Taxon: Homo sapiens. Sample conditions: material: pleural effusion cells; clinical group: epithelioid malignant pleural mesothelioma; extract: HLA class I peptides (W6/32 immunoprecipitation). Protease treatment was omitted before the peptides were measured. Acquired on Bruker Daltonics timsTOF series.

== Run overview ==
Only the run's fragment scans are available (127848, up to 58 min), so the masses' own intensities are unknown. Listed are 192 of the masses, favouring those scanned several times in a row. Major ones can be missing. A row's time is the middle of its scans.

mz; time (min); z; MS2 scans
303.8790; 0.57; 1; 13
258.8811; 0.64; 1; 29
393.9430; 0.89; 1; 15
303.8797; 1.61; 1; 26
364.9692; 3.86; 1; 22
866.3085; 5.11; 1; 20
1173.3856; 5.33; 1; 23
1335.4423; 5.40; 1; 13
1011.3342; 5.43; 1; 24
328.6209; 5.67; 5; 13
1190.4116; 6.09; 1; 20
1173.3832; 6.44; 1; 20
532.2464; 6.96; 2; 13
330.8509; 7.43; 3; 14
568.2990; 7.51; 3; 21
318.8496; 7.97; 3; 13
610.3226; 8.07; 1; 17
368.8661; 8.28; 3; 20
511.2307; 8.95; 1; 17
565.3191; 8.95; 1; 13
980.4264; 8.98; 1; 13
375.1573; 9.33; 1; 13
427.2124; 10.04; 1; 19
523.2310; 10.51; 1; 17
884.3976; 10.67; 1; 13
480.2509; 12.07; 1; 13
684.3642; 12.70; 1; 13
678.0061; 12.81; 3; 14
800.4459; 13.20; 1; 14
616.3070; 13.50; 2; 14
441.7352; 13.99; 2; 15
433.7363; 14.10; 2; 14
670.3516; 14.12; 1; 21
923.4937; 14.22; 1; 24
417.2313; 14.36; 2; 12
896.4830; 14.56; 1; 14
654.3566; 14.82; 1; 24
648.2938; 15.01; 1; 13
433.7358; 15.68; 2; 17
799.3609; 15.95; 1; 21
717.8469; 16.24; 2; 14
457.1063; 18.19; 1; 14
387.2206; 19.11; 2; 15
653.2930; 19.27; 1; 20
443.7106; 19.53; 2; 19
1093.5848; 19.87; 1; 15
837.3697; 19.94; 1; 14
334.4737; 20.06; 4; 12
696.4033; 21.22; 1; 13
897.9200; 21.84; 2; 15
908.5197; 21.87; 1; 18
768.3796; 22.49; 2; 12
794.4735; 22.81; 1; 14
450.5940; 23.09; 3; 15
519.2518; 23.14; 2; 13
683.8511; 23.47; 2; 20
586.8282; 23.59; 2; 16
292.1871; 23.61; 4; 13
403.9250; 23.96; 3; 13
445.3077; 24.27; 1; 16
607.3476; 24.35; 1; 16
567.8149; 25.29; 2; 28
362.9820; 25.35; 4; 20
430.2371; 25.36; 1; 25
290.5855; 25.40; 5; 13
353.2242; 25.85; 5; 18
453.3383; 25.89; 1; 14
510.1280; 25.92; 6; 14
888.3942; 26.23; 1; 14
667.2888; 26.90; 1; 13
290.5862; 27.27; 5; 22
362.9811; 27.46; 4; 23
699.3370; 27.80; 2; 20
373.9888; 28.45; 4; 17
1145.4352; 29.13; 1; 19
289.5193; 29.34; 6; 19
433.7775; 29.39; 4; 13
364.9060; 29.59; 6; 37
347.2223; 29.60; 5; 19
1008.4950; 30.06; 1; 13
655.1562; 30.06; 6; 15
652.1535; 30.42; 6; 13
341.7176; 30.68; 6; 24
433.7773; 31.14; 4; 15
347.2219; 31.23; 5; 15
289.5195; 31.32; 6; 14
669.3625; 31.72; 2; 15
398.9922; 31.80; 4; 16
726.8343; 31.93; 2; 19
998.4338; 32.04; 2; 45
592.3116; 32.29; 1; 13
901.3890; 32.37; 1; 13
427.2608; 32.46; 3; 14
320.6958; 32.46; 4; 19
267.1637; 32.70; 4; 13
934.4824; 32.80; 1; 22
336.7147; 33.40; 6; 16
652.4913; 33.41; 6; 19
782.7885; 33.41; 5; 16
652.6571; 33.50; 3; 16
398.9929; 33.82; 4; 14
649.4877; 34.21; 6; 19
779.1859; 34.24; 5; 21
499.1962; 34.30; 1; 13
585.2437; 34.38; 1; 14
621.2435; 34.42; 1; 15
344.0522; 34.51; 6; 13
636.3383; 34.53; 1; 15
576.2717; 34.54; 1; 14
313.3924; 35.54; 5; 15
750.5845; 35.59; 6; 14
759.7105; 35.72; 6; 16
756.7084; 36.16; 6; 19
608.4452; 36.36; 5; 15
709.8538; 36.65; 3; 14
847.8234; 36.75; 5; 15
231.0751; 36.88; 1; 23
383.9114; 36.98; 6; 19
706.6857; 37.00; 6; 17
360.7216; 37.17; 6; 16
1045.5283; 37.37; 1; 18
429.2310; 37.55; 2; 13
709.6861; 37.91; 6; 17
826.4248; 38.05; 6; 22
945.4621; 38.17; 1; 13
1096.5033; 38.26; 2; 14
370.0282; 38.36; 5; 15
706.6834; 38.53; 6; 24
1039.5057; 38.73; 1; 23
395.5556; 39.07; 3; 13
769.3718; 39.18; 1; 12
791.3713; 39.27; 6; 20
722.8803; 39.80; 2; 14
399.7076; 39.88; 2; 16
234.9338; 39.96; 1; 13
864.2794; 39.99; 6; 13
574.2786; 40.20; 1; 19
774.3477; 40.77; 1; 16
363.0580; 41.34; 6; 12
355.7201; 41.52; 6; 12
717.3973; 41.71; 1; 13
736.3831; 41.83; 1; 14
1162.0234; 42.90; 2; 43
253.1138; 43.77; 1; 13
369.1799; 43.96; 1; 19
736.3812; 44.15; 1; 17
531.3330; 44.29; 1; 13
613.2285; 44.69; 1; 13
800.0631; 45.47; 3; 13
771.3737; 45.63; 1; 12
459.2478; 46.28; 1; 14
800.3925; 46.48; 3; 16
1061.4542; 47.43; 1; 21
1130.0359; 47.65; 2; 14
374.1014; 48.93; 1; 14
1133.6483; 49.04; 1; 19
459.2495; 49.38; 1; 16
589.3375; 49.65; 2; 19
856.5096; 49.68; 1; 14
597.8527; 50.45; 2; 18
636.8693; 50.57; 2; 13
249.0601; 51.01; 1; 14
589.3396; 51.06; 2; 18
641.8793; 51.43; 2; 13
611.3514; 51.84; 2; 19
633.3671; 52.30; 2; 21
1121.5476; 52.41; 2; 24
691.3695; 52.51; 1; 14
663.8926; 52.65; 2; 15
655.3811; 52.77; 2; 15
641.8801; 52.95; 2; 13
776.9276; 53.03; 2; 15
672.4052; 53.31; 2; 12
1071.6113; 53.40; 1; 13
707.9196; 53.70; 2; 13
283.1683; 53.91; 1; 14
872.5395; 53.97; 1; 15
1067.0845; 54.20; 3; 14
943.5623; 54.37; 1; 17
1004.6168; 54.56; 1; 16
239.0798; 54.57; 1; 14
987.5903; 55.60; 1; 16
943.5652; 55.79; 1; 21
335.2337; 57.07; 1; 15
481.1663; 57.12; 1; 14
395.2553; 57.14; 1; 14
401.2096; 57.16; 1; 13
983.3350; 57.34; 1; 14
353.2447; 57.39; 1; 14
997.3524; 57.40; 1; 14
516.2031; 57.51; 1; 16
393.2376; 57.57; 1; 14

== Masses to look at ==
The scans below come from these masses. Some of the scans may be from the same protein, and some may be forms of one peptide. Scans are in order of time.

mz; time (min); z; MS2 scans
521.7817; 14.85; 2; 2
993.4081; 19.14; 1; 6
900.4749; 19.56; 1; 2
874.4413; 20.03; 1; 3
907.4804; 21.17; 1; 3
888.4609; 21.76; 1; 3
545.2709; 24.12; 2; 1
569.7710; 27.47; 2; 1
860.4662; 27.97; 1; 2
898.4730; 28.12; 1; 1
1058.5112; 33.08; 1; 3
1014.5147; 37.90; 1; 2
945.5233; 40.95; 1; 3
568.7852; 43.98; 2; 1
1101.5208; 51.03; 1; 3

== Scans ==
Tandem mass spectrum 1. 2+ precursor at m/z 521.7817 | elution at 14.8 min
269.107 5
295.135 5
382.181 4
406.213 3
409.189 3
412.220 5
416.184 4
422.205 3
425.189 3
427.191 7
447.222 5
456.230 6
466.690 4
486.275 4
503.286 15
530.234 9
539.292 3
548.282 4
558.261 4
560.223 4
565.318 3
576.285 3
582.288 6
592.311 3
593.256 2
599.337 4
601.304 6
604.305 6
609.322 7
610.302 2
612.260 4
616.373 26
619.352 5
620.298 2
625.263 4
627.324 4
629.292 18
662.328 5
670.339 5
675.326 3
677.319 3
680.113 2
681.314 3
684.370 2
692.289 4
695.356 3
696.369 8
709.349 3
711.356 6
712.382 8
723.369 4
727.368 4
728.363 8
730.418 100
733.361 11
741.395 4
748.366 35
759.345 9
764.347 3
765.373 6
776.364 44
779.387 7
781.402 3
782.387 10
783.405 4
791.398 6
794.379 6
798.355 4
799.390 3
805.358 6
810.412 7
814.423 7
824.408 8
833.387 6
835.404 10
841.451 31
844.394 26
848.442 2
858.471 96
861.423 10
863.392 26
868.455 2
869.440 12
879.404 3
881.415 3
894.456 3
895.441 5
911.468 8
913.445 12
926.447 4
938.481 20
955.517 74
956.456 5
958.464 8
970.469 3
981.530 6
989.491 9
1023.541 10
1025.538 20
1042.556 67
Fragment annotation: 503.286 is y4; 616.373 is y5; 730.418 is y6; 858.471 is y7; 955.517 is y8; 427.191 is b4; 696.369 is b6; 810.412 is b7; 911.468 is b8; 456.230 is b8(2+); 486.275 is y4-NH3; 599.337 is y5-NH3; 712.382 is y6-H2O; 841.451 is y7-NH3; 938.481 is y8-NH3; 295.135 is b3-H2O; 409.189 is b4-H2O; 894.456 is b8-NH3; 447.222 is b8-H2O(2+); 1042.556 is prec
Sequence: SPQNLRNTL (prob. 0.99)
Source protein: Mucin-16 (MUC16, Q8WXI7)

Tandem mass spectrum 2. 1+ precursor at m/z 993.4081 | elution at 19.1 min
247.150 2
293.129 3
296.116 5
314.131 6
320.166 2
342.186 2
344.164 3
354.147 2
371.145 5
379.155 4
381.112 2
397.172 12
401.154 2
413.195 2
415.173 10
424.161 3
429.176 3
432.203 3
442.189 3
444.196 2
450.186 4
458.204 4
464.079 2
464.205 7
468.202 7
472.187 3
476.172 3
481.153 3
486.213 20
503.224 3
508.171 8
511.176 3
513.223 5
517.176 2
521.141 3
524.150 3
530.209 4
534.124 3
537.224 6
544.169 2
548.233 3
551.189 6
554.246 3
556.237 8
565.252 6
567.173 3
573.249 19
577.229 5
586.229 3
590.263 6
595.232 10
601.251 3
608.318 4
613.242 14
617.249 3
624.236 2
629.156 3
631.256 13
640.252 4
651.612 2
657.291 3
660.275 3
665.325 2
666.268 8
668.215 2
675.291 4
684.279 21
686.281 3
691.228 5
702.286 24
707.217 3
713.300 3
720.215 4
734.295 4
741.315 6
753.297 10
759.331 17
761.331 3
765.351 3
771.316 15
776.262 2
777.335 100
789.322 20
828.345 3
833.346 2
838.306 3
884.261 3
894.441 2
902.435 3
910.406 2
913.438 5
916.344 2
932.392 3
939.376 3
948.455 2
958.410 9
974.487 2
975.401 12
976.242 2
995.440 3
Fragment annotation: 464.205 is y4; 565.252 is y5; 777.335 is y7; 314.131 is b3; 429.176 is b4; 530.209 is b5; 631.256 is b6; 702.286 is b7; 789.322 is b8; 759.331 is y7-H2O; 613.242 is b6-H2O; 684.279 is b7-H2O; 771.316 is b8-H2O; 761.331 is a8; 975.401 is prec-H2O; 415.173 is PDTT internal; 486.213 is PDTTA internal; 573.249 is PDTTAS internal
Sequence: SEPDTTASW (prob. 0.99)
Source protein: Mucin-16 (MUC16, Q8WXI7)

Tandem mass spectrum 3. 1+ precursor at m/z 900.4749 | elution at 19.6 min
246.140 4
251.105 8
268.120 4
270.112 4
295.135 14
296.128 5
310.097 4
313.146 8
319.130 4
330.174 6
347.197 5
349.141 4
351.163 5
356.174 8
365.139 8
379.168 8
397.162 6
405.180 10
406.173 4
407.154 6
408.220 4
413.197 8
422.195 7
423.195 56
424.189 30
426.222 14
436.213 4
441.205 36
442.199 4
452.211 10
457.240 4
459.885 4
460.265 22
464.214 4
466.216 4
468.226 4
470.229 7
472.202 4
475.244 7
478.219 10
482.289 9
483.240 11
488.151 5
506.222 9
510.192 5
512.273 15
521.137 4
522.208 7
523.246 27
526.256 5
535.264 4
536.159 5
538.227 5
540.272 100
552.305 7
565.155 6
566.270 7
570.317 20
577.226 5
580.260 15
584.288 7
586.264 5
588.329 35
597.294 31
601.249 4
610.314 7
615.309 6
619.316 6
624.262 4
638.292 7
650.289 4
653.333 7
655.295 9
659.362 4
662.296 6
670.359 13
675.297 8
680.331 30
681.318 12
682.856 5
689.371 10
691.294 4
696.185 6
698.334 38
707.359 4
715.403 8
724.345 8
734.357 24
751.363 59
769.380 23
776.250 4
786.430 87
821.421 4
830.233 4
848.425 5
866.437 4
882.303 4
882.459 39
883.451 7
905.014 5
Fragment annotation: 460.265 is y5; 588.329 is y6; 689.371 is y7; 786.430 is y8; 313.146 is b3; 441.205 is b4; 540.272 is b5; 597.294 is b6; 698.334 is b7; 769.380 is b8; 570.317 is y6-H2O; 423.195 is b4-H2O; 424.189 is b4-NH3; 523.246 is b5-NH3; 580.260 is b6-NH3; 680.331 is b7-H2O; 681.318 is b7-NH3; 751.363 is b8-H2O; 512.273 is a5; 882.459 is prec-H2O; 883.451 is prec-NH3
Sequence: NPTQVGTAL (prob. 0.99)
Source protein: Conserved oligomeric Golgi complex subunit 5 (COG5, Q9UP83)

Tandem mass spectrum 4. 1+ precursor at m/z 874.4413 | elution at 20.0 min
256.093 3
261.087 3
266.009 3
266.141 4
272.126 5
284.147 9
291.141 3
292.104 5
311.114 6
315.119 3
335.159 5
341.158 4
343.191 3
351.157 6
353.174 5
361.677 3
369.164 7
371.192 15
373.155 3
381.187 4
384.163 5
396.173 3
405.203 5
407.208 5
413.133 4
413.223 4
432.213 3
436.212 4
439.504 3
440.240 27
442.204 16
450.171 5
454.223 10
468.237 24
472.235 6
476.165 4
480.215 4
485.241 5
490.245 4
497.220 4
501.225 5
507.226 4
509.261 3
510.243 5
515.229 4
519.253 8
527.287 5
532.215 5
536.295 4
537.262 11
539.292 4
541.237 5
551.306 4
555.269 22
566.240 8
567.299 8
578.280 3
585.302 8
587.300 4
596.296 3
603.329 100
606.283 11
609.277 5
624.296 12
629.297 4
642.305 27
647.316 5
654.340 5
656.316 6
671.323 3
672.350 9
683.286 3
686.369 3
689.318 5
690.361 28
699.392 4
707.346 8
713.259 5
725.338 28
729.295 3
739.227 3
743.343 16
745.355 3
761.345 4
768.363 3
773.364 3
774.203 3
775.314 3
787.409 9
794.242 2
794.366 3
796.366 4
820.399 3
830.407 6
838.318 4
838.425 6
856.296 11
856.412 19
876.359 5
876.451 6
Fragment annotation: 407.208 is y4; 603.329 is y6; 690.361 is y7; 787.409 is y8; 272.126 is b3; 369.164 is b4; 468.237 is b5; 555.269 is b6; 642.305 is b7; 743.343 is b8; 585.302 is y6-H2O; 672.350 is y7-H2O; 351.157 is b4-H2O; 537.262 is b6-H2O; 624.296 is b7-H2O; 725.338 is b8-H2O; 440.240 is a5; 856.412 is prec-H2O; 371.192 is SPVS internal; 472.235 is PVSST internal
Sequence: SPSPVSSTL (prob. 0.99)
Source protein: Mucin-16 (MUC16, Q8WXI7)

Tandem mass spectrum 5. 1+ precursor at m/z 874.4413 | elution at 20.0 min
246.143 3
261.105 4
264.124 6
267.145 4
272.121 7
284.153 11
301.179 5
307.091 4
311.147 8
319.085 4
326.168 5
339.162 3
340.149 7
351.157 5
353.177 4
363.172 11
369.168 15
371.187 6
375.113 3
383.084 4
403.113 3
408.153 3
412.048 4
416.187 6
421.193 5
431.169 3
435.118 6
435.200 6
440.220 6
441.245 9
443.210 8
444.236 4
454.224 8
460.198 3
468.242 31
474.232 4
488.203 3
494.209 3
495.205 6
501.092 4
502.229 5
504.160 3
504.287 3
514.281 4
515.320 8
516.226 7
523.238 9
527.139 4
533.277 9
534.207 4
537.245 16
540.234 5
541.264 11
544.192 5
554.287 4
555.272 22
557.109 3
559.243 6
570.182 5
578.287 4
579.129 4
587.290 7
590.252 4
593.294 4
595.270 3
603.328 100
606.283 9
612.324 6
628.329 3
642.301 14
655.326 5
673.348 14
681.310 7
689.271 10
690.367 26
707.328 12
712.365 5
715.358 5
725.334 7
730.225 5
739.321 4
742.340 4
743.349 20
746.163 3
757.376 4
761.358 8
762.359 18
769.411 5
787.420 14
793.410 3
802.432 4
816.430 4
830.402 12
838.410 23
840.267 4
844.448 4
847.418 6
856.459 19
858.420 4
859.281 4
The same precursor as scan 4 and at about the same time. Shared peaks include scan 4's b4, b5, b6, b7, b8, y6, y7 and y8.
Fragment annotation: 603.328 is y6; 690.367 is y7; 787.420 is y8; 272.121 is b3; 369.168 is b4; 468.242 is b5; 555.272 is b6; 642.301 is b7; 743.349 is b8; 769.411 is y8-H2O; 351.157 is b4-H2O; 725.334 is b8-H2O; 715.358 is a8; 284.153 is SPV internal; 371.187 is SPVS internal
Sequence: SPSPVSSTL (prob. 0.99)
Source protein: Mucin-16 (MUC16, Q8WXI7)

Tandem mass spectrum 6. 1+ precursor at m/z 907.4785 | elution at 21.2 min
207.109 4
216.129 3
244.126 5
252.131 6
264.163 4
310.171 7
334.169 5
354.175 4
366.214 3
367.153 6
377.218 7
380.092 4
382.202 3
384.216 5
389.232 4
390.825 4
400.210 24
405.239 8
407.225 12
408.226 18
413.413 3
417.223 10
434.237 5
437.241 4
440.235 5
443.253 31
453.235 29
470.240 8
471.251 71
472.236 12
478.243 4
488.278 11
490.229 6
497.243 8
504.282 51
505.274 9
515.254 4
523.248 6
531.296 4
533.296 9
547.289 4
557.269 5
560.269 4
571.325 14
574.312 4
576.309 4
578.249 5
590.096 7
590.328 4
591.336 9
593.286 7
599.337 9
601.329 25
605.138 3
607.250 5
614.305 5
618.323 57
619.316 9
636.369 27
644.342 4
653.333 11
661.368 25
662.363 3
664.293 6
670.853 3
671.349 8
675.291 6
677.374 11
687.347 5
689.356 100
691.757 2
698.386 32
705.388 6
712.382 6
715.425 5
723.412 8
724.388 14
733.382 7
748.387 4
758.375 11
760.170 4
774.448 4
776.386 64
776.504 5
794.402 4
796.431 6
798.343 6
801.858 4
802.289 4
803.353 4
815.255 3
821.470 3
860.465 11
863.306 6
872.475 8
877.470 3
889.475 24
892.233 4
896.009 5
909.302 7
Fragment annotation: 437.241 is y4; 636.369 is y6; 723.412 is y7; 400.210 is b4; 471.251 is b5; 618.323 is b6; 689.356 is b7; 776.386 is b8; 705.388 is y7-H2O; 382.202 is b4-H2O; 453.235 is b5-H2O; 671.349 is b7-H2O; 758.375 is b8-H2O; 244.126 is a3; 443.253 is a5; 590.328 is a6; 661.368 is a7; 748.387 is a8; 889.475 is prec-H2O; 216.129 is SK internal; 384.216 is PSKA internal; 434.237 is SKAF internal; 531.296 is PSKAF internal; 619.316 is b6+i; 662.363 is a7+i
Sequence: SPSKAFASL (prob. 0.99)
Source protein: Mucin-16 (MUC16, Q8WXI7)

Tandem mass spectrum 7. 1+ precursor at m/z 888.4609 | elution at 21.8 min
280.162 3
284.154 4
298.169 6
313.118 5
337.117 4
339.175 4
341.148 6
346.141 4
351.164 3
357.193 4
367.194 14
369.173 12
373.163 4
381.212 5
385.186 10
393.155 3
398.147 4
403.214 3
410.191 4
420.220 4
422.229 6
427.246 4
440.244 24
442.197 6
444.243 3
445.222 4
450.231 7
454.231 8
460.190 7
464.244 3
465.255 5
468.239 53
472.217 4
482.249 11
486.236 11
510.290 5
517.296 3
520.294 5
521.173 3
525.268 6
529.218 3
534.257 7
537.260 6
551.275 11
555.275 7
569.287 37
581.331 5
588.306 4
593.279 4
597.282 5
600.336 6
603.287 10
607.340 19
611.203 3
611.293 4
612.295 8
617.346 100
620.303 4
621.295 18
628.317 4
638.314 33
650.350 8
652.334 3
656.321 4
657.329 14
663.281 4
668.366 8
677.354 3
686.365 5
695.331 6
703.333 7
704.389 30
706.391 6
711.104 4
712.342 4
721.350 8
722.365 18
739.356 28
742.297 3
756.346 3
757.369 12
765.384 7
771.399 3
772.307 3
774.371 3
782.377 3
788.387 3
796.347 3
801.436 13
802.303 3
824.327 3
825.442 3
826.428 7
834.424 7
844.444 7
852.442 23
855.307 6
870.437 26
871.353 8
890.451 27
Fragment annotation: 520.294 is y5; 617.346 is y6; 704.389 is y7; 801.436 is y8; 369.173 is b4; 468.239 is b5; 569.287 is b6; 656.321 is b7; 757.369 is b8; 403.214 is y4-H2O; 686.365 is y7-H2O; 351.164 is b4-H2O; 450.231 is b5-H2O; 551.275 is b6-H2O; 638.314 is b7-H2O; 739.356 is b8-H2O; 440.244 is a5; 628.317 is a7; 870.437 is prec-H2O; 280.162 is PVT-H2O internal; 284.154 is SPV internal; 298.169 is PVT internal; 381.212 is PSPV internal
Sequence: SPSPVTSTL (prob. 0.99)
Source protein: Mucin-16 (MUC16, Q8WXI7)

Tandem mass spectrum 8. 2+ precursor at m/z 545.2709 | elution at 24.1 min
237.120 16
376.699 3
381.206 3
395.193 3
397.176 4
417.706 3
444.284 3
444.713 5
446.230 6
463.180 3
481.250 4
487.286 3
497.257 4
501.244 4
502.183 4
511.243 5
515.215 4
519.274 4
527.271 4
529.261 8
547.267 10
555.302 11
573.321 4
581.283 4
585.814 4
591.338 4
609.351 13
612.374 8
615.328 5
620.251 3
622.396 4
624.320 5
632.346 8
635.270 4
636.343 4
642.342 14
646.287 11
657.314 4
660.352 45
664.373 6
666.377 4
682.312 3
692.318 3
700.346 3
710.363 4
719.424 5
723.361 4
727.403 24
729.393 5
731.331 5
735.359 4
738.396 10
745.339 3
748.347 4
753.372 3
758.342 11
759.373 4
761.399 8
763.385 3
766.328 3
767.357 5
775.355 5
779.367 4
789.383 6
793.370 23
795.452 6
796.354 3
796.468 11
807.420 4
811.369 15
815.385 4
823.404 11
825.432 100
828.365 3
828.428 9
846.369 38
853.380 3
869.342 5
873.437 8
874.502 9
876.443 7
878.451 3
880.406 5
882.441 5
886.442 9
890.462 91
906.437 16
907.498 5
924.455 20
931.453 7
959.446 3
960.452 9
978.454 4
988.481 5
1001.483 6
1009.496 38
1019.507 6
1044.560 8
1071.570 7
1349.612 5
Fragment annotation: 481.250 is y4; 609.351 is y5; 738.396 is y6; 825.432 is y7; 988.481 is y8; 811.369 is b7; 924.455 is b8; 591.338 is y5-H2O; 807.420 is y7-H2O; 463.180 is b4-H2O; 692.318 is b6-H2O; 793.370 is b7-H2O; 397.176 is b7-H2O(2+); 906.437 is b8-H2O; 237.120 is a2
Sequence: TYSEKTTLF (prob. 0.99)
Source protein: Mucin-16 (MUC16, Q8WXI7)

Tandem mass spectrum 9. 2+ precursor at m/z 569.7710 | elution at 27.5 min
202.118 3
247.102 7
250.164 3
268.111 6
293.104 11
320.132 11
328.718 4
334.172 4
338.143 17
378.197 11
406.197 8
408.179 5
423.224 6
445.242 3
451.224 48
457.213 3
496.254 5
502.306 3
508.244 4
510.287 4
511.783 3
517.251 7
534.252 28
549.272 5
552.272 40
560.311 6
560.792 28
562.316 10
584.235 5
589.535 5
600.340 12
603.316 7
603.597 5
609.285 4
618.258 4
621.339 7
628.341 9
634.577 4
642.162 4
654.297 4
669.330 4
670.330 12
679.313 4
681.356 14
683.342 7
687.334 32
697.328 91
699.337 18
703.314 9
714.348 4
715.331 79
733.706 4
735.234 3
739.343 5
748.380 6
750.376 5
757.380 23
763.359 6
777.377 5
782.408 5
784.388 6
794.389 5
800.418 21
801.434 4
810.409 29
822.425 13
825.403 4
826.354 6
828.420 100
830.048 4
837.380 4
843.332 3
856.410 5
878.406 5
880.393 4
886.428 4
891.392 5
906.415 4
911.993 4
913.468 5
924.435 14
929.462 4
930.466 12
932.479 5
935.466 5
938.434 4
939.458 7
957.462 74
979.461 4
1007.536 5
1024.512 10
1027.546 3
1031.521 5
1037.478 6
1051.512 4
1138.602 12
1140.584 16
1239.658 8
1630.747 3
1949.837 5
Fragment annotation: 534.252 is y8(2+); 338.143 is b3; 451.224 is b4; 552.272 is b5; 715.331 is b6; 828.420 is b7; 957.462 is b8; 406.197 is y3-H2O; 320.132 is b3-H2O; 697.328 is b6-H2O; 810.409 is b7-H2O; 939.458 is b8-H2O; 687.334 is a6; 800.418 is a7; 929.462 is a8; 378.197 is LTY internal; 801.434 is a7+i
Sequence: AEHLTYLEY (prob. 0.99)
Source protein: RAS guanyl-releasing protein 2 (RASGRP2, Q7LDG7)

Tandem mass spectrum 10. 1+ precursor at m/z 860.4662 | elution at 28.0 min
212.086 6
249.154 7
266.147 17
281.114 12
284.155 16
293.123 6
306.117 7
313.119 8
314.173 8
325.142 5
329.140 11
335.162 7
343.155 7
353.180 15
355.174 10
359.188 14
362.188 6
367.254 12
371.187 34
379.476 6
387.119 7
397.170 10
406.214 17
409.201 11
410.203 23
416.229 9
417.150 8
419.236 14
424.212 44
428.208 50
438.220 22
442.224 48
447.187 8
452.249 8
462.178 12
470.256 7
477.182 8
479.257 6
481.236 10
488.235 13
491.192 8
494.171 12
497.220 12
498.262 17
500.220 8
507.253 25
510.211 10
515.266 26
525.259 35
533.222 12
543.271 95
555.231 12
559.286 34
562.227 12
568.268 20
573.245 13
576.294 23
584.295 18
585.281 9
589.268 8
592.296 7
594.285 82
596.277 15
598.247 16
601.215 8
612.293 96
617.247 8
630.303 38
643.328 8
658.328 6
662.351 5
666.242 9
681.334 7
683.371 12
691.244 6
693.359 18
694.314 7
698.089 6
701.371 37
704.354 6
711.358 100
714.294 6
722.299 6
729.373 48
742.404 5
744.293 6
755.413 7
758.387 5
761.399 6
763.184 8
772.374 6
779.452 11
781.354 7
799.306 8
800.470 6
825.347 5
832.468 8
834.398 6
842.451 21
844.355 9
Fragment annotation: 284.155 is b3; 371.187 is b4; 442.224 is b5; 543.271 is b6; 630.303 is b7; 729.373 is b8; 755.413 is y8-H2O; 353.180 is b4-H2O; 424.212 is b5-H2O; 525.259 is b6-H2O; 612.293 is b7-H2O; 711.358 is b8-H2O; 701.371 is a8; 842.451 is prec-H2O; 359.188 is VSAT internal
Sequence: SPVSATSVL (prob. 0.99)
Source protein: Mucin-16 (MUC16, Q8WXI7)

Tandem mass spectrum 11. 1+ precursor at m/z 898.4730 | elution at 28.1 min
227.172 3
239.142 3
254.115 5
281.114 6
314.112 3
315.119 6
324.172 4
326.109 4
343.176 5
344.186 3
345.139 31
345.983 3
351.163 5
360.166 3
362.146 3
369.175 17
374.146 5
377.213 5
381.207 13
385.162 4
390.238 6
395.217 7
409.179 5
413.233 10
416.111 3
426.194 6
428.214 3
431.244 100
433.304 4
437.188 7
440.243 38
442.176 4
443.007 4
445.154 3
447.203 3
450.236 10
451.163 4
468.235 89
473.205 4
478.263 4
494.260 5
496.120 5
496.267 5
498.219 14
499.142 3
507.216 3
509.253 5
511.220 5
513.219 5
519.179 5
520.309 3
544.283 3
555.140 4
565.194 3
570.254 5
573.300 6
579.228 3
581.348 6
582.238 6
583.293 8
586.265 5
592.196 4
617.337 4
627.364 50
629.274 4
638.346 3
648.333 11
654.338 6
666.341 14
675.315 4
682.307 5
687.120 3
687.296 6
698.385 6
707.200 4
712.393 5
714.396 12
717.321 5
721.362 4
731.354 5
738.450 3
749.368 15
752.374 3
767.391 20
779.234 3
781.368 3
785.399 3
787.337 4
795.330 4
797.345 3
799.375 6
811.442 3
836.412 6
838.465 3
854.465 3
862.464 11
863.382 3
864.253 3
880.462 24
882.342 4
Fragment annotation: 431.244 is y4; 627.364 is y6; 714.396 is y7; 811.442 is y8; 369.175 is b4; 468.235 is b5; 666.341 is b7; 767.391 is b8; 413.233 is y4-H2O; 351.163 is b4-H2O; 450.236 is b5-H2O; 648.333 is b7-H2O; 749.368 is b8-H2O; 440.243 is a5; 638.346 is a7; 880.462 is prec-H2O; 381.207 is PSPV internal; 478.263 is PSPVP internal; 496.267 is PVPTT internal
Sequence: SPSPVPTTL (prob. 0.99)
Source protein: Mucin-16 (MUC16, Q8WXI7)

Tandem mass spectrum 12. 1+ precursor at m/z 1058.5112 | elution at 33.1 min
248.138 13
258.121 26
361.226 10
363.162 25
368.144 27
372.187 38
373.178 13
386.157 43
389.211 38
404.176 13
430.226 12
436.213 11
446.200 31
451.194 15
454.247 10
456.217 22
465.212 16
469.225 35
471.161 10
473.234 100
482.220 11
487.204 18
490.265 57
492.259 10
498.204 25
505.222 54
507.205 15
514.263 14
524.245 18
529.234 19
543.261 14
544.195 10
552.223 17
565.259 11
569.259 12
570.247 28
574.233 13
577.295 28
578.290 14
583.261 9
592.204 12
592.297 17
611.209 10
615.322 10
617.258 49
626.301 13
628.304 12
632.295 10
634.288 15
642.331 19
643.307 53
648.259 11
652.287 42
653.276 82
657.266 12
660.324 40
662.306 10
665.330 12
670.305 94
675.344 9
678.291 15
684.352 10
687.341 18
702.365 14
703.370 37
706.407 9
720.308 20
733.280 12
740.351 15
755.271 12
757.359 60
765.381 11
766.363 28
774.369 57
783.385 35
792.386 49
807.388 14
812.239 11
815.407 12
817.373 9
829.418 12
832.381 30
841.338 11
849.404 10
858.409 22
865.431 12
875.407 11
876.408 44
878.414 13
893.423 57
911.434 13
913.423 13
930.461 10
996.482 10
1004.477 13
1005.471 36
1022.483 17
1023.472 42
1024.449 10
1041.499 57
Fragment annotation: 482.220 is y4; 569.259 is y5; 670.305 is y6; 783.385 is y7; 930.461 is y8; 389.211 is b3; 490.265 is b4; 577.295 is b5; 792.386 is b7; 893.423 is b8; 363.162 is y3-H2O; 465.212 is y4-NH3; 552.223 is y5-NH3; 652.287 is y6-H2O; 653.276 is y6-NH3; 765.381 is y7-H2O; 766.363 is y7-NH3; 913.423 is y8-NH3; 473.234 is b4-NH3; 660.324 is b6-H2O; 774.369 is b7-H2O; 875.407 is b8-H2O; 876.408 is b8-NH3; 248.138 is a2; 361.226 is a3; 865.431 is a8; 1041.499 is prec-NH3; 404.176 is TSTN internal; 578.290 is b5+i
Sequence: QFITSTNTF (prob. 0.99)
Source protein: Mucin-16 (MUC16, Q8WXI7)

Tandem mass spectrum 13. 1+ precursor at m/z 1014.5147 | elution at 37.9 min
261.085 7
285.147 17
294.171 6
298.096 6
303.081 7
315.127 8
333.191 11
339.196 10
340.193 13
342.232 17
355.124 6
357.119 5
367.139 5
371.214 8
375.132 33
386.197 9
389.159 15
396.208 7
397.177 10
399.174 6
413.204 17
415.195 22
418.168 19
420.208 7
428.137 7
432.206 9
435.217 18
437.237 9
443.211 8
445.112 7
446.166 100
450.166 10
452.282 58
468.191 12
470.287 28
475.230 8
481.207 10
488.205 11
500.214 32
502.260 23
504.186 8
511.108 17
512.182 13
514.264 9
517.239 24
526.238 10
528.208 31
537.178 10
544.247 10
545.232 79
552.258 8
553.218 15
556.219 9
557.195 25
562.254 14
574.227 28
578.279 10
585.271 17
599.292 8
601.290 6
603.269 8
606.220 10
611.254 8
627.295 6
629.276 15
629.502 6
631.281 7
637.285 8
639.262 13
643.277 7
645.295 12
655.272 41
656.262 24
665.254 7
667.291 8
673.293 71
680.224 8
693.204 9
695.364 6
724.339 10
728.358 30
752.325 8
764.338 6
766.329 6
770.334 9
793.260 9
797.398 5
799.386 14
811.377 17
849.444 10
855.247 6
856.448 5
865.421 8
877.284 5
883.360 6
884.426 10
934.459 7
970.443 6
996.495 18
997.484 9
Fragment annotation: 342.232 is y3; 470.287 is y4; 261.085 is b2; 375.132 is b3; 446.166 is b4; 545.232 is b5; 673.293 is b6; 770.334 is b7; 452.282 is y4-H2O; 528.208 is b5-NH3; 655.272 is b6-H2O; 656.262 is b6-NH3; 752.325 is b7-H2O; 865.421 is b8-H2O; 418.168 is a4; 517.239 is a5; 645.295 is a6; 996.495 is prec-H2O; 997.484 is prec-NH3; 285.147 is NAV internal; 315.127 is ENA internal; 339.196 is QPL internal; 413.204 is NAVQ internal
Sequence: MENAVQPLL (prob. 0.99)
Source protein: Conserved oligomeric Golgi complex subunit 5 (COG5, Q9UP83)

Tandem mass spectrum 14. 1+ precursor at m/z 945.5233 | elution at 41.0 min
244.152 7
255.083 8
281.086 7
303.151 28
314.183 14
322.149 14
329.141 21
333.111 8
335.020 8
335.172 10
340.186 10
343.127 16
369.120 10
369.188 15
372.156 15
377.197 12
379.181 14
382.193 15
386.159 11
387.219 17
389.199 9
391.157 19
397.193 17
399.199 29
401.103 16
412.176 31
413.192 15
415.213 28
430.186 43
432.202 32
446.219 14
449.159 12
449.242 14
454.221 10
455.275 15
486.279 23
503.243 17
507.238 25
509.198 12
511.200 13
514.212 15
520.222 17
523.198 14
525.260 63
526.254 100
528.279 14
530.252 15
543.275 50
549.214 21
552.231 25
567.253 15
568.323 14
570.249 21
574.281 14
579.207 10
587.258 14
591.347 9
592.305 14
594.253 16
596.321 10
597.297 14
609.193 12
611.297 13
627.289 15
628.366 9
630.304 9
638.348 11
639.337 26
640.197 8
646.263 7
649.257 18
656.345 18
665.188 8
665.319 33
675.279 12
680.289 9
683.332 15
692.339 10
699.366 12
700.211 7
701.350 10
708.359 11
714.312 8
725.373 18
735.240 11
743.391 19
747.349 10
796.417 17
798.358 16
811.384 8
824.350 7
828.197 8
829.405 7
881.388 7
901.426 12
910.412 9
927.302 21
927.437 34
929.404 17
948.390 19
Fragment annotation: 329.141 is b3; 430.186 is b4; 543.275 is b5; 656.345 is b6; 743.391 is b7; 412.176 is b4-H2O; 525.260 is b5-H2O; 526.254 is b5-NH3; 638.348 is b6-H2O; 639.337 is b6-NH3; 725.373 is b7-H2O; 796.417 is b8-H2O; 628.366 is a6
Sequence: AEQTIISAL (prob. 0.98)
Source protein: Conserved oligomeric Golgi complex subunit 5 (COG5, Q9UP83)

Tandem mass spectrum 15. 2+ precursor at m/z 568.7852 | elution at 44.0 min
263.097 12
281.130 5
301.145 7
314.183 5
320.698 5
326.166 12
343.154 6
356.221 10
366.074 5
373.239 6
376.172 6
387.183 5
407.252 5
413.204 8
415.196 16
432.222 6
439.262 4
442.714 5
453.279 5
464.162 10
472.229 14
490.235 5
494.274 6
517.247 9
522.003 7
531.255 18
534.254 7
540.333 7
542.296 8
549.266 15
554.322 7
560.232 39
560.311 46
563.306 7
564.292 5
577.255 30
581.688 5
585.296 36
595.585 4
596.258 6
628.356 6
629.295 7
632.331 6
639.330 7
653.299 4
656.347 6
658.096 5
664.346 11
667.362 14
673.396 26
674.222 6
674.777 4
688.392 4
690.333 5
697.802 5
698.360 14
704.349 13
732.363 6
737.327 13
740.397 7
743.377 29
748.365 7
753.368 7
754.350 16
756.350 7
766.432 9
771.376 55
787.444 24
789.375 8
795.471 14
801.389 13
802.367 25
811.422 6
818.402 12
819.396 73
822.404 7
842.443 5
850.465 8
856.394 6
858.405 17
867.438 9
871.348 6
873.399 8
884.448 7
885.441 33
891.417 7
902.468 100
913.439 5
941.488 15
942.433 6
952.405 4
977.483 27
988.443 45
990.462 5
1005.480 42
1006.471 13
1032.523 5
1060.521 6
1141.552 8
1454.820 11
Fragment annotation: 432.222 is y3; 560.311 is y4; 673.396 is y5; 787.444 is y6; 902.468 is y7; 464.162 is b4; 577.255 is b5; 819.396 is b7; 1005.480 is b8; 415.196 is y3-NH3; 884.448 is y7-H2O; 885.441 is y7-NH3; 1032.523 is y8-NH3; 560.232 is b5-NH3; 801.389 is b7-H2O; 802.367 is b7-NH3; 988.443 is b8-NH3; 549.266 is a5; 977.483 is a8; 263.097 is FD internal; 343.154 is DNI internal; 356.221 is NIK internal; 1006.471 is b8+i
Sequence: SFDNIKNWI (prob. 0.99)
Source protein: Ras-related protein Rab-8B (RAB8B, Q92930)

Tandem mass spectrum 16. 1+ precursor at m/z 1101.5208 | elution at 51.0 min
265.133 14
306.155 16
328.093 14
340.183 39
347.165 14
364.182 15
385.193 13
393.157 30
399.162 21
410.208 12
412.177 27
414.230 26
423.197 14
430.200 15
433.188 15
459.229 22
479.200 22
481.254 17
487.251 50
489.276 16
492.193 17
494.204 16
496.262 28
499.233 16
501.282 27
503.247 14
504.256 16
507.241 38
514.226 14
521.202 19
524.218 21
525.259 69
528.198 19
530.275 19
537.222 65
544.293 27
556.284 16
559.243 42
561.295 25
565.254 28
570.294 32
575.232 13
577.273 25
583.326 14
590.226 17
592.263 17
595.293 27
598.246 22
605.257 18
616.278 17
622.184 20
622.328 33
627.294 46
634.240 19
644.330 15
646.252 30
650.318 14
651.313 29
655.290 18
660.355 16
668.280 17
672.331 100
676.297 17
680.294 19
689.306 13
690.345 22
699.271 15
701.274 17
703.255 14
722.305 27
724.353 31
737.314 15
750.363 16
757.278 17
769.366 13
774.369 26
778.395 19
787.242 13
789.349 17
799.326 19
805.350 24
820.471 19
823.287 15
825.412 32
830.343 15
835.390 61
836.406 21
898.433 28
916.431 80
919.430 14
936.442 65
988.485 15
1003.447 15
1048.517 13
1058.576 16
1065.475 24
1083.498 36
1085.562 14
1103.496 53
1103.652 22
Fragment annotation: 430.200 is y3; 577.273 is y4; 690.345 is y5; 916.431 is y7; 412.177 is b4; 525.259 is b5; 672.331 is b6; 835.390 is b7; 936.442 is b8; 559.243 is y4-H2O; 898.433 is y7-H2O; 507.241 is b5-H2O; 655.290 is b6-NH3; 919.430 is b8-NH3; 644.330 is a6; 1083.498 is prec-H2O; 340.183 is PEI internal; 487.251 is PEIF internal; 650.318 is PEIFY internal; 836.406 is b7+i
Sequence: GQPEIFYTF (prob. 0.99)
Source protein: Conserved oligomeric Golgi complex subunit 5 (COG5, Q9UP83)

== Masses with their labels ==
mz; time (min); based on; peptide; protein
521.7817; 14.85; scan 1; SPQNLRNTL; MUC16
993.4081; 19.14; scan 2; SEPDTTASW; MUC16
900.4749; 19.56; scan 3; NPTQVGTAL; COG5
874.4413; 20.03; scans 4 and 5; SPSPVSSTL; MUC16
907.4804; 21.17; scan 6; SPSKAFASL; MUC16
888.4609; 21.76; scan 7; SPSPVTSTL; MUC16
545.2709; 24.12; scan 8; TYSEKTTLF; MUC16
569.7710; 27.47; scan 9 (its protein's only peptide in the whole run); AEHLTYLEY; RASGRP2 (rests on one peptide)
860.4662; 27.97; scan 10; SPVSATSVL; MUC16
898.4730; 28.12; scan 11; SPSPVPTTL; MUC16
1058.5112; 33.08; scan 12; QFITSTNTF; MUC16
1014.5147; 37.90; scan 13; MENAVQPLL; COG5
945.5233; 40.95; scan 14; AEQTIISAL; COG5
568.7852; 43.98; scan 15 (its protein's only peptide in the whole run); SFDNIKNWI; RAB8B (rests on one peptide)
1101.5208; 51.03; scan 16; GQPEIFYTF; COG5

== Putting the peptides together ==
- Scans 1, 2, 4, 5, 6, 7, 8, 10, 11 and 12: 9 peptides of Mucin-16 (MUC16, Q8WXI7). These scans cover residues 2868-2876, 4130-4138, 4358-4366, 4478-4486, 6232-6240, 6275-6283, 6522-6530, 7403-7411 and 10591-10599 of its 14507 residues.
- Scans 3, 13, 14 and 16: 4 peptides of Conserved oligomeric Golgi complex subunit 5 (COG5, Q9UP83). These scans cover residues 255-263, 375-383, 605-613 and 620-628 of its 860 residues.